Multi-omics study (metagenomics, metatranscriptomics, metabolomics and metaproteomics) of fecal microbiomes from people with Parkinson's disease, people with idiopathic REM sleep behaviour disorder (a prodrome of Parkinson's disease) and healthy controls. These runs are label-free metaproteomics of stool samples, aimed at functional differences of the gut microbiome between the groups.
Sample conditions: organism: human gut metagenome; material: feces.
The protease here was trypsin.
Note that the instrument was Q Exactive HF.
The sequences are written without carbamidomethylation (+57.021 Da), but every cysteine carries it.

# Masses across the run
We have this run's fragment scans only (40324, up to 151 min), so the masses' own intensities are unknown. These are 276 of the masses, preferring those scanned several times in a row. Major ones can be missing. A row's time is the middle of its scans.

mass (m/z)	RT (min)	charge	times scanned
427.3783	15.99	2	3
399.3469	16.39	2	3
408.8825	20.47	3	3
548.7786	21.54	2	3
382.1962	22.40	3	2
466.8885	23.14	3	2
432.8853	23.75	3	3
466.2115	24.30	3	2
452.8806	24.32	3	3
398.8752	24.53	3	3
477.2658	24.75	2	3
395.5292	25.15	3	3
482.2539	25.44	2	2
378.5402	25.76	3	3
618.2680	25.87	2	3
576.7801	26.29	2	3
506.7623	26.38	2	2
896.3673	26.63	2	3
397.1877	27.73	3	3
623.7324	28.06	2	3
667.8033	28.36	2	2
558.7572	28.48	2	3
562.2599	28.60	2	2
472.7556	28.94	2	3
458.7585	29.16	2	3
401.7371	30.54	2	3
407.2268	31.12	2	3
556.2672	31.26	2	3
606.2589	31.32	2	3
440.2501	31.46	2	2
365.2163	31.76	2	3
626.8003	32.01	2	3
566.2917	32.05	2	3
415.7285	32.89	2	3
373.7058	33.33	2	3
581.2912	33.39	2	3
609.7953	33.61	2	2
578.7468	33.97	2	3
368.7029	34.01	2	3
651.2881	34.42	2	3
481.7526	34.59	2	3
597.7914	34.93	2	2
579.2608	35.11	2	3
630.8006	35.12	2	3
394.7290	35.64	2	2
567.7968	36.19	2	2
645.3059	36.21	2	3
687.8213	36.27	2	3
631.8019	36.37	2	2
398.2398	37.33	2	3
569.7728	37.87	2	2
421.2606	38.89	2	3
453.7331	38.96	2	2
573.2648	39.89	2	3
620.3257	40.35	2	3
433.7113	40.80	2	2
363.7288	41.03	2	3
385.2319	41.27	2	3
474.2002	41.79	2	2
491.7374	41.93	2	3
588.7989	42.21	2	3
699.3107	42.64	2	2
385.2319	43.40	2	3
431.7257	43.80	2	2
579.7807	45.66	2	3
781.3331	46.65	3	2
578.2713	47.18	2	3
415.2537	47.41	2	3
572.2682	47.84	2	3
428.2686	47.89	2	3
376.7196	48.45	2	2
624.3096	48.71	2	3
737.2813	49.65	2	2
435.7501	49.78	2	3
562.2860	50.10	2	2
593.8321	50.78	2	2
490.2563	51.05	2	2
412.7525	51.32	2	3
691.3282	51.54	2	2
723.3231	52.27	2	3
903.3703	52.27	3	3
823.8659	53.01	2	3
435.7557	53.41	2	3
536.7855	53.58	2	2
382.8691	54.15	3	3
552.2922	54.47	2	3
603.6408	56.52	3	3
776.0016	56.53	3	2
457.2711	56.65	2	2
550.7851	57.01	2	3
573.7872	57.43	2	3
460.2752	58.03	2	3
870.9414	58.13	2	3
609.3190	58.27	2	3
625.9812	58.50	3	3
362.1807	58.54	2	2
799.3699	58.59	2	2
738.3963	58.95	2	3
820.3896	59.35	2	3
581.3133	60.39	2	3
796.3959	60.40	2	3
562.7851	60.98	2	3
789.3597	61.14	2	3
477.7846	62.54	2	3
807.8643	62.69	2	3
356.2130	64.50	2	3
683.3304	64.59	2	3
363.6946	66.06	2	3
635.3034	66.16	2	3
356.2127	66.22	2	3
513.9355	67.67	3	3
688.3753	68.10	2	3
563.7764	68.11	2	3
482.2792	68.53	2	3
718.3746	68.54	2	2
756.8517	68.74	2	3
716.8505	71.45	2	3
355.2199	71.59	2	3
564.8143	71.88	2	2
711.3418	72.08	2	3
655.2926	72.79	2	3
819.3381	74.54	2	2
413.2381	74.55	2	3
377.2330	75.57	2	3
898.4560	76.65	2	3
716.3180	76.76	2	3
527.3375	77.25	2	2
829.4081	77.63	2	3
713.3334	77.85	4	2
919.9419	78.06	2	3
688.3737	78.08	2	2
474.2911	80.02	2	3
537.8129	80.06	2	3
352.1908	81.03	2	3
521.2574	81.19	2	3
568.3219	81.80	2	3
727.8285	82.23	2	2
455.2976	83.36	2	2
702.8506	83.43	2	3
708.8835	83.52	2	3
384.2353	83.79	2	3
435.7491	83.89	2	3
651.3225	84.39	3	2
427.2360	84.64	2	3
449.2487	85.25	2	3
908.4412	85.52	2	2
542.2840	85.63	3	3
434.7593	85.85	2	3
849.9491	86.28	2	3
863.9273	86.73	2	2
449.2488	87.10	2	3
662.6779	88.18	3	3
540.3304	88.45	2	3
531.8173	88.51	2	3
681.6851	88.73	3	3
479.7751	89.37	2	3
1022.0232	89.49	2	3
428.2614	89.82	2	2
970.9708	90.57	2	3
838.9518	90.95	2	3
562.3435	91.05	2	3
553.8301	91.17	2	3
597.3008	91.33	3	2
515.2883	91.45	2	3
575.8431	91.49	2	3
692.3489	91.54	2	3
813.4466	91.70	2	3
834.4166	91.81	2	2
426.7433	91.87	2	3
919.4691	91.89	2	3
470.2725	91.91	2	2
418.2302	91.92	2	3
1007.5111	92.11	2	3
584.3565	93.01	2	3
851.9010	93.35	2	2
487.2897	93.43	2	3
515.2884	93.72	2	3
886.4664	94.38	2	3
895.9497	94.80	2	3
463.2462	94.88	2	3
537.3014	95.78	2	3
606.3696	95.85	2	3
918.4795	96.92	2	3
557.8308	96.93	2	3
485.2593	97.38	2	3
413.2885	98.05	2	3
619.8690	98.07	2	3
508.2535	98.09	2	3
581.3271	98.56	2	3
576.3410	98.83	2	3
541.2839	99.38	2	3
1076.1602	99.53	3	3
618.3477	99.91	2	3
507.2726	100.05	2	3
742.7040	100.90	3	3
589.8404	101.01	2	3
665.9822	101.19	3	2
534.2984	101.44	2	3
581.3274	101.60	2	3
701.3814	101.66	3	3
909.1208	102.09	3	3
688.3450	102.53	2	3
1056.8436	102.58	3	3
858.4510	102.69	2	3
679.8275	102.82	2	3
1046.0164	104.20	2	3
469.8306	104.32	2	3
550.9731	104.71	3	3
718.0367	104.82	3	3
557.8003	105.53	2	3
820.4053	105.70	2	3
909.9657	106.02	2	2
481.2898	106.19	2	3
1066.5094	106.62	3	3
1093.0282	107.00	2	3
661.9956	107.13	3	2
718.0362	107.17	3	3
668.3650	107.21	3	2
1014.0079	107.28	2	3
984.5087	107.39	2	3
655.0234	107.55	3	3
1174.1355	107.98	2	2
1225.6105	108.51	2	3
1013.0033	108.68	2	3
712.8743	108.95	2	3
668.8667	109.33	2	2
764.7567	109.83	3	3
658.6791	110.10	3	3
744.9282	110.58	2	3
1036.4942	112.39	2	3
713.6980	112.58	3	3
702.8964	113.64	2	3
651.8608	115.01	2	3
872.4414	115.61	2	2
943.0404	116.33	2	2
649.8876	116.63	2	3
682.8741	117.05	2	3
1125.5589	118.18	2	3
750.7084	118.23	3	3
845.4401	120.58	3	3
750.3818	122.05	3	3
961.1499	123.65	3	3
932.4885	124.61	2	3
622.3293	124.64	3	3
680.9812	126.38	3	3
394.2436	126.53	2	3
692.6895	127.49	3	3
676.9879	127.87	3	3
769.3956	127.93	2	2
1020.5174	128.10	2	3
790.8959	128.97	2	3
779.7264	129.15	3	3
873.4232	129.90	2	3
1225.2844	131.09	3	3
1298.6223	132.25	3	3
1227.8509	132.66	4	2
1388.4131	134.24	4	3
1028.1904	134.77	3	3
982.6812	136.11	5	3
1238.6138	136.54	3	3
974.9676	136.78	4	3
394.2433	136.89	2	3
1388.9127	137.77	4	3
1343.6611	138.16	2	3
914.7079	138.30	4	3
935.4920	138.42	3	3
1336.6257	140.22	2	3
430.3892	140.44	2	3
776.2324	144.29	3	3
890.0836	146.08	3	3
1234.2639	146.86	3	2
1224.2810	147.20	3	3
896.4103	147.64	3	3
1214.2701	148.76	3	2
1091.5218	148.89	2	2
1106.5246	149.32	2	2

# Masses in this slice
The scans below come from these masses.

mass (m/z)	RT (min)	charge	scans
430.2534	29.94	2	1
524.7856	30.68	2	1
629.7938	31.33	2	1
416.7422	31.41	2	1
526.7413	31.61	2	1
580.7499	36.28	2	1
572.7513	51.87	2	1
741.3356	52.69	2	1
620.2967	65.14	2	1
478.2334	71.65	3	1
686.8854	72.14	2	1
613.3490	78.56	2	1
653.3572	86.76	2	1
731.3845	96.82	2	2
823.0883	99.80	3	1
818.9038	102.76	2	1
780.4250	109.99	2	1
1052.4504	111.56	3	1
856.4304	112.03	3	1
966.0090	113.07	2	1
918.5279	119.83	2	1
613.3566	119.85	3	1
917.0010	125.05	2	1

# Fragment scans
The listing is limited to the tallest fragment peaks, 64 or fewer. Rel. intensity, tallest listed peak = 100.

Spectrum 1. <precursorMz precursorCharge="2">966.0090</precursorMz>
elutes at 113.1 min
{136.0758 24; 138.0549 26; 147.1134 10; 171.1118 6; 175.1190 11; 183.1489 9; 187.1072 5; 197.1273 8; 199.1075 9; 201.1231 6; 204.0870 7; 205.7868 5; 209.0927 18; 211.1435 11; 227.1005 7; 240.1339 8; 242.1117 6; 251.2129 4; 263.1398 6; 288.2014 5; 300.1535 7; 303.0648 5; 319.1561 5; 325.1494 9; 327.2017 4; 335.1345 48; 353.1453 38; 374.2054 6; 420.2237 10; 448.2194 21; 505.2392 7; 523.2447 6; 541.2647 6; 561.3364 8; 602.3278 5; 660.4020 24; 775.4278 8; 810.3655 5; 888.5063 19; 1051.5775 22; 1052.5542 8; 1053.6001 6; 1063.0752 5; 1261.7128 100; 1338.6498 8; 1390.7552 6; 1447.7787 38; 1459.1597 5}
First choice: EPGSLGEPLYLDVATTLR
P(correct): 99%
Labelled peaks: 175.1190 [y1+ +R], 288.2014 [y2+ +L], 561.3364 [y5+ +ATT], 660.4020 [y6+ +V], 775.4278 [y7+ +D], 888.5063 [y8+ +L], 1051.5775 [y9+ +Y], 1261.7128 [y11+ +PL], 1390.7552 [y12+ +E], 1447.7787 [y13+ +G], 227.1005 [b2+ +EP], 541.2647 [b6+], 209.0927 [b2-H2O+], 353.1453 [b4-H2O+], 523.2447 [b6-H2O+], 199.1075 [a2+], 171.1118 [internal LG], 183.1489 [internal PL-CO], 201.1231 [internal SL], 211.1435 [internal PL], 242.1117 [internal PGS], 300.1535 [internal LGE], 374.2054 [internal PLY], 136.0758 [immonium Y]

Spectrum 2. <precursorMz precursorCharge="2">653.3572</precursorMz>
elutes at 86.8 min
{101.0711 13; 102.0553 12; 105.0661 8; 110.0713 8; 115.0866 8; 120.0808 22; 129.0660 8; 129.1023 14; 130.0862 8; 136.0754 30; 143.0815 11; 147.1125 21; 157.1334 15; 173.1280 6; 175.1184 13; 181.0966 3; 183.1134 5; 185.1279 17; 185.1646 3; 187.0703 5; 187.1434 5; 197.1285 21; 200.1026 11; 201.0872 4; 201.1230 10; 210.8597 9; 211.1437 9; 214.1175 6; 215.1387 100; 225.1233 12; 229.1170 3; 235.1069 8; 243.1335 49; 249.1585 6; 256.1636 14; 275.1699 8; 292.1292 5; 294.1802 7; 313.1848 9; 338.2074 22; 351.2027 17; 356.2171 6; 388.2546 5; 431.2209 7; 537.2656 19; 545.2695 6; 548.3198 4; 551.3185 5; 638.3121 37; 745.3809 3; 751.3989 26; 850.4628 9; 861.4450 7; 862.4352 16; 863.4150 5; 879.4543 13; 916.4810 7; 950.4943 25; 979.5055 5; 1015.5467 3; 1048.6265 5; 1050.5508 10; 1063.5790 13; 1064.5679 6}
First choice: EILAQITGEGFK
P(correct): 99%
Labelled peaks: 147.1125 [y1+ +K], 294.1802 [y2+ +F], 351.2027 [y3+ +G], 537.2656 [y5+ +GE], 638.3121 [y6+ +T], 751.3989 [y7+ +I], 879.4543 [y8+ +Q], 950.4943 [y9+ +A], 1063.5790 [y10+ +L], 243.1335 [b2+ +EI], 356.2171 [b3+ +L], 129.1023 [y1-H2O+], 130.0862 [y1-NH3+], 861.4450 [y8-H2O+], 862.4352 [y8-NH3+], 225.1233 [b2-H2O+], 338.2074 [b3-H2O+], 102.0553 [a1+], 215.1387 [a2+], 157.1334 [internal LA-CO], 185.1279 [internal LA], 187.0703 [internal GE], 200.1026 [internal AQ], 313.1848 [internal LAQ], 101.0711 [immonium Q], 120.0808 [immonium F], 1064.5679 [y10+ iso1]

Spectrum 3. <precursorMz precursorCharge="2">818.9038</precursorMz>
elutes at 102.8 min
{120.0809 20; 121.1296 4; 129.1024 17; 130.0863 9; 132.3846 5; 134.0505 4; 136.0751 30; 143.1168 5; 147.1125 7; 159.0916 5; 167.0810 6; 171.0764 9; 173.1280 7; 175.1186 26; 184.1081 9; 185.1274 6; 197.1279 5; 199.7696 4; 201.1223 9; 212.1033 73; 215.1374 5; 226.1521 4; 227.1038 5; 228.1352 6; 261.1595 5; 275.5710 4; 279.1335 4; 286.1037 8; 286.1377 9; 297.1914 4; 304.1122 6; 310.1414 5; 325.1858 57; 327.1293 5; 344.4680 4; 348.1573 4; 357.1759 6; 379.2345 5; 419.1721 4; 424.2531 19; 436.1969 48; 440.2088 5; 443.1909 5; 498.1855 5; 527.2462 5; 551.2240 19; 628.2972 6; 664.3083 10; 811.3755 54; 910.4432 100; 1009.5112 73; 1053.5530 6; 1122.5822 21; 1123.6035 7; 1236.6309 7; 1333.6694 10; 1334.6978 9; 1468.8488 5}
First choice: TSDPNLVVFLDTCR
P(correct): 99%
Labelled peaks: 175.1186 [y1+ +R], 436.1969 [y3+ +TC], 551.2240 [y4+ +D], 664.3083 [y5+ +L], 811.3755 [y6+ +F], 910.4432 [y7+ +V], 1009.5112 [y8+ +V], 1122.5822 [y9+ +L], 1236.6309 [y10+ +N], 304.1122 [b3+ +TSD], 628.2972 [b6+ +PNL], 419.1721 [y3-NH3+], 171.0764 [b2-H2O+], 286.1037 [b3-H2O+], 498.1855 [b5-NH3+], 184.1081 [internal PN-CO], 212.1033 [internal PN], 228.1352 [internal NL], 261.1595 [internal FL], 325.1858 [internal PNL], 327.1293 [internal DPN], 424.2531 [internal PNLV], 440.2088 [internal DPNL], 120.0809 [immonium F], 1123.6035 [y9+ iso1]

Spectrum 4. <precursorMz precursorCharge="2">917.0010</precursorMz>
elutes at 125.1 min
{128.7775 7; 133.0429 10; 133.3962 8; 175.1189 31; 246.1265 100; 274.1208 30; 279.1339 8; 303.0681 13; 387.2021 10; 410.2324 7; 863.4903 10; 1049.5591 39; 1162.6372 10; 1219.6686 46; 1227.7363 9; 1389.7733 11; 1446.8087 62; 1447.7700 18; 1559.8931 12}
First choice: CLLGGLGLGEEVIAYLR
P(correct): 99%
Labelled peaks: 175.1189 [y1+ +R], 863.4903 [y7+], 1049.5591 [y9+ +GE], 1162.6372 [y10+ +L], 1219.6686 [y11+ +G], 1389.7733 [y13+ +GL], 1446.8087 [y14+ +G], 1559.8931 [y15+ +L], 274.1208 [b2+ +CL], 387.2021 [b3+ +L], 133.0429 [a1+], 246.1265 [a2+]

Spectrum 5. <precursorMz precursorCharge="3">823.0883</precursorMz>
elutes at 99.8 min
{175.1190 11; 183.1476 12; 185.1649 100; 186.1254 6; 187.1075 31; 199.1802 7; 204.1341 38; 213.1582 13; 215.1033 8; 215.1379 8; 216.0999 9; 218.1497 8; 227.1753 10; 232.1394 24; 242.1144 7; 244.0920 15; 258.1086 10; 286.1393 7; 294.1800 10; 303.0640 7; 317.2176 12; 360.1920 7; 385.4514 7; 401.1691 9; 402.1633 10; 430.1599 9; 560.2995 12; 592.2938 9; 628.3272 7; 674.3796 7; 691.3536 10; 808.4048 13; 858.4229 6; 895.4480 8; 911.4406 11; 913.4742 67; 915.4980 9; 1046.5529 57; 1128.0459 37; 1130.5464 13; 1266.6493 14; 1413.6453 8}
First choice: no reliable match

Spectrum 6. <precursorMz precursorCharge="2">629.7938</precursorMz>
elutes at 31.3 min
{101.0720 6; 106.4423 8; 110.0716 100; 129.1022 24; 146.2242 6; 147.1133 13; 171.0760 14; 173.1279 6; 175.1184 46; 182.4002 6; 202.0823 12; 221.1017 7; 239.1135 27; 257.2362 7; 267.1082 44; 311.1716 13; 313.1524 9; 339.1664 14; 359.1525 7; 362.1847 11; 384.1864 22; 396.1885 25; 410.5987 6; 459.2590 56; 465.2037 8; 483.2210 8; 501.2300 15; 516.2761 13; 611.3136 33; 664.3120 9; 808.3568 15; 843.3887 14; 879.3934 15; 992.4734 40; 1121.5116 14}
First choice: HELAGSPYNDR
P(correct): 99%
Labelled peaks: 175.1184 [y1+ +R], 808.3568 [y7+], 879.3934 [y8+ +A], 992.4734 [y9+ +L], 1121.5116 [y10+ +E], 267.1082 [b2+ +HE], 362.1847 [b3-H2O+], 239.1135 [a2+], 313.1524 [internal AGSP], 110.0716 [immonium H]

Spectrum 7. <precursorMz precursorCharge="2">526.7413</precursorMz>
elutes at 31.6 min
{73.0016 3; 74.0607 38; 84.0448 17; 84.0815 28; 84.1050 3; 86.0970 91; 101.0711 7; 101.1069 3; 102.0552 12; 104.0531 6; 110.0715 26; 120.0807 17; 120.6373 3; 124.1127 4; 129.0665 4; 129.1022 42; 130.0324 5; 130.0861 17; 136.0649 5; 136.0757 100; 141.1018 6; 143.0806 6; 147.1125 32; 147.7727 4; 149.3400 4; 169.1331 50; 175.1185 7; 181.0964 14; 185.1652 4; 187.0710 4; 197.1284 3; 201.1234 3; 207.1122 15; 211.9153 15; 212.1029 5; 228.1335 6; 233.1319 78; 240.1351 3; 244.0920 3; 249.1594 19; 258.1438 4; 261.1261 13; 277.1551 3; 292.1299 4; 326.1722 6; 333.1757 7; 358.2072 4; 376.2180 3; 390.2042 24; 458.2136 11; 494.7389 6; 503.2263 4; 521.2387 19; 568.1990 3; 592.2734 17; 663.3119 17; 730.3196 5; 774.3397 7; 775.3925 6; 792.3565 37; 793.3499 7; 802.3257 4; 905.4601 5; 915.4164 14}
First choice: M(ox)IEAAMGGEK
P(correct): 99%
Labelled peaks: 147.1125 [y1+ +K], 333.1757 [y3+ +GE], 521.2387 [y5+ +MG], 592.2734 [y6+ +A], 663.3119 [y7+ +A], 792.3565 [y8+ +E], 261.1261 [b2+ +M(ox)I], 129.1022 [y1-H2O+], 130.0861 [y1-NH3+], 258.1438 [y2-H2O+], 503.2263 [y5-H2O+], 774.3397 [y8-H2O+], 197.1284 [b2-CH4SO+], 326.1722 [b3-CH4SO+], 233.1319 [a2+], 494.7389 [precursor-CH4SO++], 143.0806 [internal AA], 187.0710 [internal GE], 244.0920 [internal GGE], 84.0448 [immonium E-H2O], 84.0815 [immonium K-NH3], 86.0970 [immonium L/I], 101.1069 [immonium K], 102.0552 [immonium E], 104.0531 [immonium M], 793.3499 [y8+ iso1]

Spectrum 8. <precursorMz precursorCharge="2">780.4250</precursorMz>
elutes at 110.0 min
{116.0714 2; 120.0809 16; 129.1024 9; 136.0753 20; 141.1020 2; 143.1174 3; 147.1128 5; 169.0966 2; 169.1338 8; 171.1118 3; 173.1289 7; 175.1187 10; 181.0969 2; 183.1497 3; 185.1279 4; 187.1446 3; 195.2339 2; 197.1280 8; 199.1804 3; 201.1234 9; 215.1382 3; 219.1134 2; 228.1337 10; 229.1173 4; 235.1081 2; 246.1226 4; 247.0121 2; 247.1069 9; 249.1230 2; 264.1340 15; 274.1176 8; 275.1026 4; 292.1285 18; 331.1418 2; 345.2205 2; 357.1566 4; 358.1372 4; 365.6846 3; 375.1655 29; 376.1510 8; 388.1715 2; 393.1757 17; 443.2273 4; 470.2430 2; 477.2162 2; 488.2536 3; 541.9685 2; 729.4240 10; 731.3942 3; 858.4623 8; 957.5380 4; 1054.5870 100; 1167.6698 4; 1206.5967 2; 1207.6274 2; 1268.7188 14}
First choice: QYTIPVEAALEAVR
P(correct): 99%
Labelled peaks: 175.1187 [y1+ +R], 345.2205 [y3+ +AV], 729.4240 [y7+], 858.4623 [y8+ +E], 957.5380 [y9+ +V], 1054.5870 [y10+ +P], 1167.6698 [y11+ +I], 1268.7188 [y12+ +T], 292.1285 [b2+ +QY], 393.1757 [b3+ +T], 274.1176 [b2-H2O+], 275.1026 [b2-NH3+], 375.1655 [b3-H2O+], 376.1510 [b3-NH3+], 488.2536 [b4-H2O+], 264.1340 [a2+], 143.1174 [internal AV-CO], 169.1338 [internal PV-CO], 171.1118 [internal AV], 185.1279 [internal AL], 187.1446 [internal TI-CO], 197.1280 [internal PV], 201.1234 [internal VE-CO], 215.1382 [internal TI], 229.1173 [internal VE], 136.0753 [immonium Y]

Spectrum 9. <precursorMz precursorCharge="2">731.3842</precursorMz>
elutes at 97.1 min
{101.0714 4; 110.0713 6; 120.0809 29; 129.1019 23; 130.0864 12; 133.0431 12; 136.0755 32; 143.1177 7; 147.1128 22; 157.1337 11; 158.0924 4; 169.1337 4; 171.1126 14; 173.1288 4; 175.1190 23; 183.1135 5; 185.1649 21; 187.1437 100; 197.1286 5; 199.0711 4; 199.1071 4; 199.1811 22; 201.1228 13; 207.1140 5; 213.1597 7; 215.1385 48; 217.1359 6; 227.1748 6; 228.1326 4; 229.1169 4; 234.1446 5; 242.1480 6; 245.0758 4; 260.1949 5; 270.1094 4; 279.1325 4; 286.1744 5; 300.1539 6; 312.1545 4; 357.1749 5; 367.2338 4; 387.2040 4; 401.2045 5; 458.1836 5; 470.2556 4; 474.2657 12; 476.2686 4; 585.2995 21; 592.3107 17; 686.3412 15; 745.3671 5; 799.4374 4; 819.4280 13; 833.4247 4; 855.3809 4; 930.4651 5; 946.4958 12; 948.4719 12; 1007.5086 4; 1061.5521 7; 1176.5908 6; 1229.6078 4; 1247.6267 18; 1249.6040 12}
First choice: TLADLENICATLK
P(correct): 99%
Labelled peaks: 147.1128 [y1+ +K], 260.1949 [y2+ +L], 592.3107 [y5+ +CAT], 819.4280 [y7+ +NI], 948.4719 [y8+ +E], 1061.5521 [y9+ +L], 1176.5908 [y10+ +D], 1247.6267 [y11+ +A], 215.1385 [b2+ +TL], 286.1744 [b3+ +A], 401.2045 [b4+ +D], 129.1019 [y1-H2O+], 130.0864 [y1-NH3+], 930.4651 [y8-H2O+], 1229.6078 [y11-H2O+], 197.1286 [b2-H2O+], 187.1437 [a2+], 300.1539 [internal LAD], 357.1749 [internal LEN], 470.2556 [internal LENI], 133.0431 [immonium C(cam)]

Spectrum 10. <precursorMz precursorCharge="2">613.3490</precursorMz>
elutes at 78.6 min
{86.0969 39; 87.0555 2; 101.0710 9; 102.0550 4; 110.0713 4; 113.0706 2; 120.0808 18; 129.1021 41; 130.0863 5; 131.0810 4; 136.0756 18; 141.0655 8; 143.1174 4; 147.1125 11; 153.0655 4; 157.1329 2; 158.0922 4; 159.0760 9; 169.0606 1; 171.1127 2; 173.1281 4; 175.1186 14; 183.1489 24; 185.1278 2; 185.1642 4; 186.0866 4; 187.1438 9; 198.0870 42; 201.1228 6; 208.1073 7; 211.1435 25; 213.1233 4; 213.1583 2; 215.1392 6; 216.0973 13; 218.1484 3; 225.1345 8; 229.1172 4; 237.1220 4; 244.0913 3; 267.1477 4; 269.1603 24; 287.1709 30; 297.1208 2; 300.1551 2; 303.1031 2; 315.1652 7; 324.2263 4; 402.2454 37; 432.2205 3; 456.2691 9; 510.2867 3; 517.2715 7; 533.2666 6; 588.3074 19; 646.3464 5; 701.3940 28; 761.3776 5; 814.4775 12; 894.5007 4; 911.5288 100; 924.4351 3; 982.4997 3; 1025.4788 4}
First choice: GTGVPLIADGGLR
P(correct): 99%
Labelled peaks: 175.1186 [y1+ +R], 402.2454 [y4+ +GGL], 517.2715 [y5+ +D], 588.3074 [y6+ +A], 701.3940 [y7+ +I], 814.4775 [y8+ +L], 911.5288 [y9+ +P], 456.2691 [y9++], 159.0760 [b2+ +GT], 216.0973 [b3+ +G], 315.1652 [b4+ +V], 158.0922 [y1-NH3+], 894.5007 [y9-NH3+], 141.0655 [b2-H2O+], 198.0870 [b3-H2O+], 131.0810 [a2+], 287.1709 [a4+], 143.1174 [internal GL-CO], 157.1329 [internal IA-CO], 171.1127 [internal GL], 183.1489 [internal PL-CO], 185.1278 [internal IA], 211.1435 [internal PL], 244.0913 [internal ADG], 300.1551 [internal IAD], 324.2263 [internal PLI], 510.2867 [internal PLIAD], 86.0969 [immonium L/I]

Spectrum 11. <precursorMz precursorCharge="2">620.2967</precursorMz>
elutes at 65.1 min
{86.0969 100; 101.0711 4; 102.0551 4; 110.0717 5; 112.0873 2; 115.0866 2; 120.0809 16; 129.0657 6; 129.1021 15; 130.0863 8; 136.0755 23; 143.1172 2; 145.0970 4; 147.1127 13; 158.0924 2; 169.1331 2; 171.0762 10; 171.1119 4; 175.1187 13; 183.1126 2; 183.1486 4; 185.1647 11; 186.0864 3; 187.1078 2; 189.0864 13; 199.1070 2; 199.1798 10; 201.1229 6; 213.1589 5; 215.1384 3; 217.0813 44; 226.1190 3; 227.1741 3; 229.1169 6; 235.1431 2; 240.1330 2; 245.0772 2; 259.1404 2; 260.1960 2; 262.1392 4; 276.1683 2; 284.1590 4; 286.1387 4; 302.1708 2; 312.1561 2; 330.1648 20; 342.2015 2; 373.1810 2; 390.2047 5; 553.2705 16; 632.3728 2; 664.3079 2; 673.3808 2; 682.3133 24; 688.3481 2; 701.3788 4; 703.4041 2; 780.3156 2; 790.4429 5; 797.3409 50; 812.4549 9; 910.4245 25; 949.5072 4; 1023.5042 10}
First choice: TDLLDEYNTR
P(correct): 99%
Labelled peaks: 175.1187 [y1+ +R], 276.1683 [y2+ +T], 390.2047 [y3+ +N], 553.2705 [y4+ +Y], 682.3133 [y5+ +E], 797.3409 [y6+ +D], 910.4245 [y7+ +L], 1023.5042 [y8+ +L], 217.0813 [b2+ +TD], 330.1648 [b3+ +L], 158.0924 [y1-NH3+], 259.1404 [y2-NH3+], 373.1810 [y3-NH3+], 664.3079 [y5-H2O+], 780.3156 [y6-NH3+], 312.1561 [b3-H2O+], 189.0864 [a2+], 302.1708 [a3+], 199.1798 [internal LL-CO], 201.1229 [internal DL-CO], 227.1741 [internal LL], 229.1169 [internal DL], 245.0772 [internal DE], 342.2015 [internal DLL], 86.0969 [immonium L/I], 102.0551 [immonium E], 112.0873 [immonium R-NH3], 136.0755 [immonium Y]

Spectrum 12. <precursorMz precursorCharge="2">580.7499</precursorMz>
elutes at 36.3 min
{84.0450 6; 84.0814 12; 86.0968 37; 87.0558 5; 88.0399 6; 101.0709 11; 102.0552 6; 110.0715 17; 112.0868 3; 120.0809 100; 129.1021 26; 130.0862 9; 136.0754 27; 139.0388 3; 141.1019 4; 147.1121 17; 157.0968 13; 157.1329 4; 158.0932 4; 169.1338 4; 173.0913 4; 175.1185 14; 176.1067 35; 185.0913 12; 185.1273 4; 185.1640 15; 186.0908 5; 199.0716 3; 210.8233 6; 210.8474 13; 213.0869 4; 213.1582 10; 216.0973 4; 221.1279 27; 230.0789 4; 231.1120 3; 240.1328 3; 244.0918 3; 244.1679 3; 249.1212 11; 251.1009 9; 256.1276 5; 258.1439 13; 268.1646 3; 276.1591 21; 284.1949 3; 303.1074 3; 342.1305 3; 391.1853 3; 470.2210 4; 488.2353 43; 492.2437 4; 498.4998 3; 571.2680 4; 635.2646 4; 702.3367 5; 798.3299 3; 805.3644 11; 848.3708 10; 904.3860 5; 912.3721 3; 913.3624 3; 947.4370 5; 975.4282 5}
First choice: FTNYM(ox)PDEK
P(correct): 99%
Labelled peaks: 147.1121 [y1+ +K], 276.1591 [y2+ +E], 391.1853 [y3+ +D], 488.2353 [y4+ +P], 635.2646 [y5+ +M(ox)], 798.3299 [y6+ +Y], 912.3721 [y7+ +N], 249.1212 [b2+ +FT], 129.1021 [y1-H2O+], 130.0862 [y1-NH3+], 258.1439 [y2-H2O+], 470.2210 [y4-H2O+], 571.2680 [y5-CH4SO+], 848.3708 [y7-CH4SO+], 231.1120 [b2-H2O+], 221.1279 [a2+], 185.0913 [internal PD-CO], 213.0869 [internal PD], 216.0973 [internal TN], 342.1305 [internal PDE], 84.0450 [immonium E-H2O], 84.0814 [immonium K-NH3], 87.0558 [immonium N], 88.0399 [immonium D], 102.0552 [immonium E], 120.0809 [immonium F], 136.0754 [immonium Y], 913.3624 [y7+ iso1]

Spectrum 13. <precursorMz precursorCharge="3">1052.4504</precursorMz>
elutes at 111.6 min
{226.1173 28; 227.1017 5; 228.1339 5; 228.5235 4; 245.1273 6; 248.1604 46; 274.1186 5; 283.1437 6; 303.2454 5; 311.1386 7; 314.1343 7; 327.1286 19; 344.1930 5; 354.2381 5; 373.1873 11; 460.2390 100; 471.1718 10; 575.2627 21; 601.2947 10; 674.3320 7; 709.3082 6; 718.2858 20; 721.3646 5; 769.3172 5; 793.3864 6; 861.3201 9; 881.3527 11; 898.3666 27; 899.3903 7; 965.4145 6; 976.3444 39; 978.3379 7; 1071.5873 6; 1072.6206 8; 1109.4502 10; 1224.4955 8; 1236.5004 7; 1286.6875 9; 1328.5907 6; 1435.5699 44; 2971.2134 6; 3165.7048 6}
First choice: YFCLENAPQFLDGYPNDGSCMVDPDTK via the M+2 peak
P(correct): 90%
Labelled peaks: 248.1604 [y2+ +TK], 460.2390 [y4+ +PD], 575.2627 [y5+ +D], 674.3320 [y6+ +V], 965.4145 [y8+ +CM], 1109.4502 [y10+ +GS], 1224.4955 [y11+ +D], 1435.5699 [y13+ +PN], 718.2858 [y13++], 311.1386 [b2+ +YF], 471.1718 [b3+ +C], 898.3666 [b7+], 709.3082 [y13-H2O++], 881.3527 [b7-NH3+], 283.1437 [a2+], 226.1173 [internal PQ], 274.1186 [internal CL], 314.1343 [internal PDT], 327.1286 [internal PND], 373.1873 [internal PQF], 601.2947 [internal PQFLD]

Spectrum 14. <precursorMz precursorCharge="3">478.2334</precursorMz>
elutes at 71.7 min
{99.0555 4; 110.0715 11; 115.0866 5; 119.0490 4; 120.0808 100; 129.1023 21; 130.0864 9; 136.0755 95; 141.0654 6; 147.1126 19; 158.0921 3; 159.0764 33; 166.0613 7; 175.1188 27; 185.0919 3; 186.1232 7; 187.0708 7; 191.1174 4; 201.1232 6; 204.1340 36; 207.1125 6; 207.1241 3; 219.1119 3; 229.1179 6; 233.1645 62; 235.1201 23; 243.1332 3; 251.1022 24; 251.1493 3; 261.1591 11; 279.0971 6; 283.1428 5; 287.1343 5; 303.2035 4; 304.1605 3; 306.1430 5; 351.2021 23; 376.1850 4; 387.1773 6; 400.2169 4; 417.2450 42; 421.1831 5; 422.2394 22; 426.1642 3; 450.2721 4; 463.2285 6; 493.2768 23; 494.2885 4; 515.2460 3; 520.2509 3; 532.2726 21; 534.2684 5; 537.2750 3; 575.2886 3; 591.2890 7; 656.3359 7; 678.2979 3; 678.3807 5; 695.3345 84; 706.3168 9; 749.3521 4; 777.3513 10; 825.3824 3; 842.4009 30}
First choice: DAPHLDGAYAAFGK
P(correct): 98%
Labelled peaks: 147.1126 [y1+ +K], 204.1340 [y2+ +G], 351.2021 [y3+ +F], 422.2394 [y4+ +A], 493.2768 [y5+ +A], 656.3359 [y6+ +Y], 575.2886 [y11++], 187.0708 [b2+ +DA], 421.1831 [b4+ +PH], 534.2684 [b5+ +L], 706.3168 [b7+ +DG], 777.3513 [b8+ +A], 129.1023 [y1-H2O+], 130.0864 [y1-NH3+], 186.1232 [y2-H2O+], 159.0764 [a2+], 749.3521 [a8+], 191.1174 [internal AF-CO], 201.1232 [internal LD-CO], 207.1241 [internal PH-CO], 219.1119 [internal AF], 229.1179 [internal LD], 235.1201 [internal PH], 251.1493 [internal HL], 306.1430 [internal AYA], 463.2285 [internal PHLD], 520.2509 [internal PHLDG], 591.2890 [internal PHLDGA], 110.0715 [immonium H], 120.0808 [immonium F], 136.0755 [immonium Y], 494.2885 [y5+ iso1]

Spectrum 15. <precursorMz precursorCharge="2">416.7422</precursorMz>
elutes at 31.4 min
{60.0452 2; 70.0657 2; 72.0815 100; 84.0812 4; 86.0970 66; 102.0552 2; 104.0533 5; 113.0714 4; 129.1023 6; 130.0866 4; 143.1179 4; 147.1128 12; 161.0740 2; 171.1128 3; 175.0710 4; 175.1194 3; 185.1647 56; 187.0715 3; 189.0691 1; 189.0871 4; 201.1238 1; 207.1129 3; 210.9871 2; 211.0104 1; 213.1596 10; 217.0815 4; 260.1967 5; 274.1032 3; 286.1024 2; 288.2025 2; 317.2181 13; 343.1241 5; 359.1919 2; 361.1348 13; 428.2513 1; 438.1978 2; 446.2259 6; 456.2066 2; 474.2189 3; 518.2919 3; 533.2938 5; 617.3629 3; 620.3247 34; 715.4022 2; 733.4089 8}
First choice: VLSSEGIK
P(correct): 95%
Labelled peaks: 147.1128 [y1+ +K], 260.1967 [y2+ +I], 317.2181 [y3+ +G], 533.2938 [y5+ +SE], 620.3247 [y6+ +S], 733.4089 [y7+ +L], 213.1596 [b2+ +VL], 129.1023 [y1-H2O+], 130.0866 [y1-NH3+], 428.2513 [y4-H2O+], 715.4022 [y7-H2O+], 185.1647 [a2+], 143.1179 [internal GI-CO], 171.1128 [internal GI], 175.0710 [internal SS], 187.0715 [internal EG], 189.0871 [internal SE-CO], 201.1238 [internal LS], 217.0815 [internal SE], 274.1032 [internal SEG], 361.1348 [internal SSEG], 60.0452 [immonium S], 72.0815 [immonium V], 84.0812 [immonium K-NH3], 86.0970 [immonium L/I], 102.0552 [immonium E]

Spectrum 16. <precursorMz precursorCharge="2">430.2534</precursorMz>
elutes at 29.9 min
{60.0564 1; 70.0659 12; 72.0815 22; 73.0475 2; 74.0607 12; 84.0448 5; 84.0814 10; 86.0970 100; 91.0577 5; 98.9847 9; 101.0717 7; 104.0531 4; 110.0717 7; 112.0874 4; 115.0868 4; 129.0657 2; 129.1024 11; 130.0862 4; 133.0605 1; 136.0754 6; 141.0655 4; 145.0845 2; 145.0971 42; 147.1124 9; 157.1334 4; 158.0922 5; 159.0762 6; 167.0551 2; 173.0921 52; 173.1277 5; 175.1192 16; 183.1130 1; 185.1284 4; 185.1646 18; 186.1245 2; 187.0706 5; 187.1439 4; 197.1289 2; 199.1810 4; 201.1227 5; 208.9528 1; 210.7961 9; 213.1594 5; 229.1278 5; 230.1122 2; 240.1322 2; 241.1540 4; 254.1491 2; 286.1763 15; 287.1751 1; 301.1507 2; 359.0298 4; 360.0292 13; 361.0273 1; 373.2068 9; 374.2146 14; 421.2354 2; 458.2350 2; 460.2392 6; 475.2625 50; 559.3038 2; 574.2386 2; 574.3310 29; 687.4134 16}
First choice: TALVTGAAR
P(correct): 65%
Next best: TAIVTGAAR (confidence 35%)
The I/L forms fit the peaks equally well.
Labelled peaks (best match): 175.1192 [y1+ +R], 374.2146 [y4+ +GAA], 475.2625 [y5+ +T], 574.3310 [y6+ +V], 687.4134 [y7+ +L], 173.0921 [b2+ +TA], 286.1763 [b3+ +L], 158.0922 [y1-NH3+], 229.1278 [y2-NH3+], 458.2350 [y5-NH3+], 74.0607 [a1+], 145.0971 [a2+], 101.0717 [internal GA-CO], 129.0657 [internal GA], 141.0655 [internal TG-H2O], 157.1334 [internal AL-CO], 159.0762 [internal TG], 173.1277 [internal VT-CO], 183.1130 [internal VT-H2O], 185.1284 [internal AL], 185.1646 [internal LV-CO], 201.1227 [internal VT], 213.1594 [internal LV], 230.1122 [internal TGA], 301.1507 [internal TGAA], 72.0815 [immonium V], 86.0970 [immonium L/I], 112.0874 [immonium R-NH3], 287.1751 [b3+ iso1]

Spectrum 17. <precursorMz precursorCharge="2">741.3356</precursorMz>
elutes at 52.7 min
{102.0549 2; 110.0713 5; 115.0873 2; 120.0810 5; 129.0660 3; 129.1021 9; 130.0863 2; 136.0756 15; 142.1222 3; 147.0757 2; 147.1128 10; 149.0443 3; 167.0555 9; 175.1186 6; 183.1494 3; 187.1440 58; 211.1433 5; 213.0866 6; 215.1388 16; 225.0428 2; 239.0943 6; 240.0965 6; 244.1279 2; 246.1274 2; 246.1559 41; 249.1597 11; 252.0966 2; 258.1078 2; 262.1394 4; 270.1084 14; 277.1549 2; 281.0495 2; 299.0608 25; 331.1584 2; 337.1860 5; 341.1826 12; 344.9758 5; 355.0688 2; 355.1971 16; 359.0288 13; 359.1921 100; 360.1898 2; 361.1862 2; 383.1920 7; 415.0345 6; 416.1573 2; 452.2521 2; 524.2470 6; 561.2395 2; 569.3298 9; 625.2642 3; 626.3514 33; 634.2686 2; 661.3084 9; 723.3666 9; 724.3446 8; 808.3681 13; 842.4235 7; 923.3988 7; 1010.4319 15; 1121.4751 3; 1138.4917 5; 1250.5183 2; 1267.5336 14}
First choice: TIEQSDFHYDAR
P(correct): 99%
Labelled peaks: 175.1186 [y1+ +R], 246.1559 [y2+ +A], 361.1862 [y3+ +D], 524.2470 [y4+ +Y], 661.3084 [y5+ +H], 808.3681 [y6+ +F], 923.3988 [y7+ +D], 1010.4319 [y8+ +S], 1138.4917 [y9+ +Q], 1267.5336 [y10+ +E], 634.2686 [y10++], 215.1388 [b2+ +TI], 1250.5183 [y10-NH3+], 625.2642 [y10-H2O++], 187.1440 [a2+], 416.1573 [internal HYD], 102.0549 [immonium E], 110.0713 [immonium H], 120.0810 [immonium F], 136.0756 [immonium Y]

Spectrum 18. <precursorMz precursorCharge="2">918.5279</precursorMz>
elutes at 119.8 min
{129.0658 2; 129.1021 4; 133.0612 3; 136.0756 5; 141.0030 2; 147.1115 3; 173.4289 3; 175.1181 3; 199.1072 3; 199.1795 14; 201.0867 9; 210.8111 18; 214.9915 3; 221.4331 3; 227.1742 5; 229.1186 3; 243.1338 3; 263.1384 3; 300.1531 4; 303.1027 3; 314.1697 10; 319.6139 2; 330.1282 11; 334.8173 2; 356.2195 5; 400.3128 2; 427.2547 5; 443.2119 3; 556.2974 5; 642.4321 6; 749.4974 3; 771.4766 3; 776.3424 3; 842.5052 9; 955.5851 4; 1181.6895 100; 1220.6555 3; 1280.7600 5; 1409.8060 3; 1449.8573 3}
First choice: LLEAEVPEIAEGLIAIR
P(correct): 99%
Labelled peaks: 175.1181 [y1+ +R], 642.4321 [y6+], 771.4766 [y7+ +E], 842.5052 [y8+ +A], 955.5851 [y9+ +I], 1181.6895 [y11+ +PE], 1280.7600 [y12+ +V], 1409.8060 [y13+ +E], 227.1742 [b2+ +LL], 356.2195 [b3+ +E], 427.2547 [b4+ +A], 556.2974 [b5+ +E], 199.1795 [a2+], 201.0867 [internal EA], 229.1186 [internal EV], 243.1338 [internal LE], 300.1531 [internal AEV], 314.1697 [internal LEA], 330.1282 [internal EAE], 443.2119 [internal LEAE]

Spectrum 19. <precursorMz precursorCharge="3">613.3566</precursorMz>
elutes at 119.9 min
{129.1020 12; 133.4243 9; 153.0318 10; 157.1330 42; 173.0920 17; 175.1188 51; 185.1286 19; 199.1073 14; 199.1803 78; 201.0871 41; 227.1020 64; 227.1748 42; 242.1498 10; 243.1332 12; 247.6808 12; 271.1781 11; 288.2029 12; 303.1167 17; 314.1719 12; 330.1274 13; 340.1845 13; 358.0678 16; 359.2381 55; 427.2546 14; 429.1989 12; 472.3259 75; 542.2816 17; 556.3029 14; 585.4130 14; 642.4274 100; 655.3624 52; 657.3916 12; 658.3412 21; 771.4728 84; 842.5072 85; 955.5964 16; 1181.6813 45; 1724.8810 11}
First choice: LLEAEVPEIAEGLIAIR via the M+2 peak
P(correct): 99%
Labelled peaks: 175.1188 [y1+ +R], 288.2029 [y2+ +I], 359.2381 [y3+ +A], 472.3259 [y4+ +I], 585.4130 [y5+ +L], 642.4274 [y6+ +G], 771.4728 [y7+ +E], 842.5072 [y8+ +A], 955.5964 [y9+ +I], 1181.6813 [y11+ +PE], 227.1748 [b2+ +LL], 427.2546 [b4+ +EA], 556.3029 [b5+ +E], 655.3624 [b6+ +V], 271.1781 [y2-NH3+], 199.1803 [a2+], 157.1330 [internal IA-CO], 173.0920 [internal EA-CO], 185.1286 [internal IA], 199.1073 [internal PE-CO], 201.0871 [internal EA], 227.1020 [internal PE], 243.1332 [internal LE], 314.1719 [internal LEA], 330.1274 [internal EAE], 340.1845 [internal PEI], 429.1989 [internal EAEV]

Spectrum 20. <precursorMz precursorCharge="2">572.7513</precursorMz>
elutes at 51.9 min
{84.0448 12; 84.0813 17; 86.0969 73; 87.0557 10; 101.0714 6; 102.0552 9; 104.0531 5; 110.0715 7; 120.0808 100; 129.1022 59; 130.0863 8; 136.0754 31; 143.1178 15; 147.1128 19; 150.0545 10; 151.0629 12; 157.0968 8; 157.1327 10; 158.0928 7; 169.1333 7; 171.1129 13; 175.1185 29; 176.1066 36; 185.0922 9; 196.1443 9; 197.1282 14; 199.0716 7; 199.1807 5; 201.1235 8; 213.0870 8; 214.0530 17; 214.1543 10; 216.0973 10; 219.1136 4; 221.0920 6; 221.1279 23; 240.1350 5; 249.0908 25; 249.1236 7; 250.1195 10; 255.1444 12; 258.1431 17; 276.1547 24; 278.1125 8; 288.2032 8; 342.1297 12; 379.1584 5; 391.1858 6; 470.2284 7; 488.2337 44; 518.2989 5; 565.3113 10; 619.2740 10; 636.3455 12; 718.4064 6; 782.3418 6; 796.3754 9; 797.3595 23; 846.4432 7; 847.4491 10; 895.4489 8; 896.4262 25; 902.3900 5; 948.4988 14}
Compared with scan 12, the neutral mass is about 16.00 Da lighter. Recurring here: scan 12's b2+, y1+, y2+, y3+ and y4+. Moved by the same mass: scan 12's y5+ to 619.2740, y6+ to 782.3418.
First choice: FTNYMPDEK
P(correct): 99%
Labelled peaks: 147.1128 [y1+ +K], 276.1547 [y2+ +E], 391.1858 [y3+ +D], 488.2337 [y4+ +P], 619.2740 [y5+ +M], 782.3418 [y6+ +Y], 249.1236 [b2+ +FT], 129.1022 [y1-H2O+], 130.0863 [y1-NH3+], 258.1431 [y2-H2O+], 470.2284 [y4-H2O+], 221.1279 [a2+], 342.1297 [internal PDE], 379.1584 [internal TNY], 84.0448 [immonium E-H2O], 84.0813 [immonium K-NH3], 87.0557 [immonium N], 102.0552 [immonium E], 104.0531 [immonium M], 120.0808 [immonium F], 136.0754 [immonium Y]

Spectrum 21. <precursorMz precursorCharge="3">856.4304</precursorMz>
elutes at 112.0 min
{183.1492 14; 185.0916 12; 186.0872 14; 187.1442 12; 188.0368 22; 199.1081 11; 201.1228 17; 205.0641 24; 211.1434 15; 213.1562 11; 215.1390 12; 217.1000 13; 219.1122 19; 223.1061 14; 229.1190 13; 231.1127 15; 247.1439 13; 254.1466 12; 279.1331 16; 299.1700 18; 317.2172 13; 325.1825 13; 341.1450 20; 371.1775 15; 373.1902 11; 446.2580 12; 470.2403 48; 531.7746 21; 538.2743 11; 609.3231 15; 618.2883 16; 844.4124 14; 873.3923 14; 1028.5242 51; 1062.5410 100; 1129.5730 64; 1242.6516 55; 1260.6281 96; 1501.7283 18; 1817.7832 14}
First choice: IVNDFAPSAIATWDWNINDKM(ox)K via the M+2 peak
P(correct): 30%
Next best: TIAEKDSNNEVHYITRLADSYK (confidence 30%); IVNDFAP(ox)SAIATWDWNINDKMK via the M+2 peak (confidence 5%)
Labelled peaks (best match): 1062.5410 [y18++], 213.1562 [b2+ +IV], 844.4124 [b8+], 1028.5242 [b10+ +AI], 1501.7283 [b14+]

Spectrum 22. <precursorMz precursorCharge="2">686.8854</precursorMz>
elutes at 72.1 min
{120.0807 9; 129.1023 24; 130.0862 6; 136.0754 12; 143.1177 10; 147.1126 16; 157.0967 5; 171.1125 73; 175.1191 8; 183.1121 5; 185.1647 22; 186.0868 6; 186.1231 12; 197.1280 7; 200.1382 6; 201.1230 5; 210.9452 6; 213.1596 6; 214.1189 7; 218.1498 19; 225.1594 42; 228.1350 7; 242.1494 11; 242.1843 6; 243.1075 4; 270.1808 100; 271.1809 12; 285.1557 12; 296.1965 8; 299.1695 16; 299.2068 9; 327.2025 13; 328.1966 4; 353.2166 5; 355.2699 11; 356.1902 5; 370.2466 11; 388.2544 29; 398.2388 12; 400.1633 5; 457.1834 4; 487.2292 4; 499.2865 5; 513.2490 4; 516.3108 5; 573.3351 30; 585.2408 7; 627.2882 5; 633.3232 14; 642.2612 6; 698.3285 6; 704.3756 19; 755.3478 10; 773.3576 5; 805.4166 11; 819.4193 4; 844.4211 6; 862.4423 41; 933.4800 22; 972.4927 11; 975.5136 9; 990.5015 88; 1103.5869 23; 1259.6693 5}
First choice: VGIIGAGTMGQGIAK
P(correct): 99%
Labelled peaks: 147.1126 [y1+ +K], 218.1498 [y2+ +A], 388.2544 [y4+ +GI], 516.3108 [y5+ +Q], 573.3351 [y6+ +G], 704.3756 [y7+ +M], 805.4166 [y8+ +T], 862.4423 [y9+ +G], 933.4800 [y10+ +A], 990.5015 [y11+ +G], 1103.5869 [y12+ +I], 157.0967 [b2+ +VG], 270.1808 [b3+ +I], 130.0862 [y1-NH3+], 200.1382 [y2-H2O+], 201.1230 [y2-NH3+], 370.2466 [y4-H2O+], 499.2865 [y5-NH3+], 972.4927 [y11-H2O+], 129.1023 [a2+], 242.1843 [a3+], 143.1177 [internal GI-CO], 171.1125 [internal GI], 186.0868 [internal GQ], 242.1494 [internal IGA], 243.1075 [internal GQG], 299.1695 [internal QGI], 356.1902 [internal GQGI], 271.1809 [b3+ iso1]

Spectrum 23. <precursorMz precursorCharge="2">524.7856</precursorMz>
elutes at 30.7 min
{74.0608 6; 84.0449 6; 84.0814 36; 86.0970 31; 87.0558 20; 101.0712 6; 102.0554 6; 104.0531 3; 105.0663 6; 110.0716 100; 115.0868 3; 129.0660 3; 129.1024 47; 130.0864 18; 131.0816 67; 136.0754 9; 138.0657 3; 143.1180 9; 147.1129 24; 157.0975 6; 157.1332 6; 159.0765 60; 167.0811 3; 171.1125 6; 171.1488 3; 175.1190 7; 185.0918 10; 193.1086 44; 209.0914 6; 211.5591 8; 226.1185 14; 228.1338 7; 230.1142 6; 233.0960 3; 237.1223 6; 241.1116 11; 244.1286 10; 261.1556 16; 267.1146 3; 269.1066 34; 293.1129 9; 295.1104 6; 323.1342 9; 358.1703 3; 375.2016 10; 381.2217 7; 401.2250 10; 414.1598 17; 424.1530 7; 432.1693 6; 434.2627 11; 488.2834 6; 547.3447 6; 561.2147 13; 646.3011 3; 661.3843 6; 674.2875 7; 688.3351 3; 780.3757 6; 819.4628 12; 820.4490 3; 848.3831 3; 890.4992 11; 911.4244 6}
First choice: SAAGTNLSTVK
P(correct): 99%
Labelled peaks: 147.1129 [y1+ +K], 434.2627 [y4+ +STV], 547.3447 [y5+ +L], 661.3843 [y6+ +N], 819.4628 [y8+ +GT], 890.4992 [y9+ +A], 159.0765 [b2+ +SA], 230.1142 [b3+ +A], 129.1024 [y1-H2O+], 130.0864 [y1-NH3+], 401.2250 [y8-H2O++], 131.0816 [a2+], 74.0608 [immonium T], 84.0814 [immonium K-NH3], 86.0970 [immonium L/I], 87.0558 [immonium N]

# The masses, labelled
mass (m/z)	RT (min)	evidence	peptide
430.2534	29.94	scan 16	TALVTGAAR (I or L uncertain)
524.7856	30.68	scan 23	SAAGTNLSTVK
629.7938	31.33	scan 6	HELAGSPYNDR
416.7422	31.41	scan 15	VLSSEGIK
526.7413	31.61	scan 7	M(ox)IEAAMGGEK
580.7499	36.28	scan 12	FTNYM(ox)PDEK
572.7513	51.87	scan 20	FTNYMPDEK
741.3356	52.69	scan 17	TIEQSDFHYDAR
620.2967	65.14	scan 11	TDLLDEYNTR
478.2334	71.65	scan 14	DAPHLDGAYAAFGK
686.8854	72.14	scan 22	VGIIGAGTMGQGIAK
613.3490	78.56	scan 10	GTGVPLIADGGLR
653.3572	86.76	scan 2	EILAQITGEGFK
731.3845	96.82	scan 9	TLADLENICATLK
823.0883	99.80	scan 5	unknown
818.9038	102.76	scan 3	TSDPNLVVFLDTCR
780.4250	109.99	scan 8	QYTIPVEAALEAVR
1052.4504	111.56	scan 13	YFCLENAPQFLDGYPNDGSCMVDPDTK via the M+2 peak
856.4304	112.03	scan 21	IVNDFAPSAIATWDWNINDKM(ox)K via the M+2 peak (only a guess)
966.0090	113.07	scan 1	EPGSLGEPLYLDVATTLR
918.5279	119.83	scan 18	LLEAEVPEIAEGLIAIR
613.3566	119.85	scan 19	LLEAEVPEIAEGLIAIR via the M+2 peak
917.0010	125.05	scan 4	CLLGGLGLGEEVIAYLR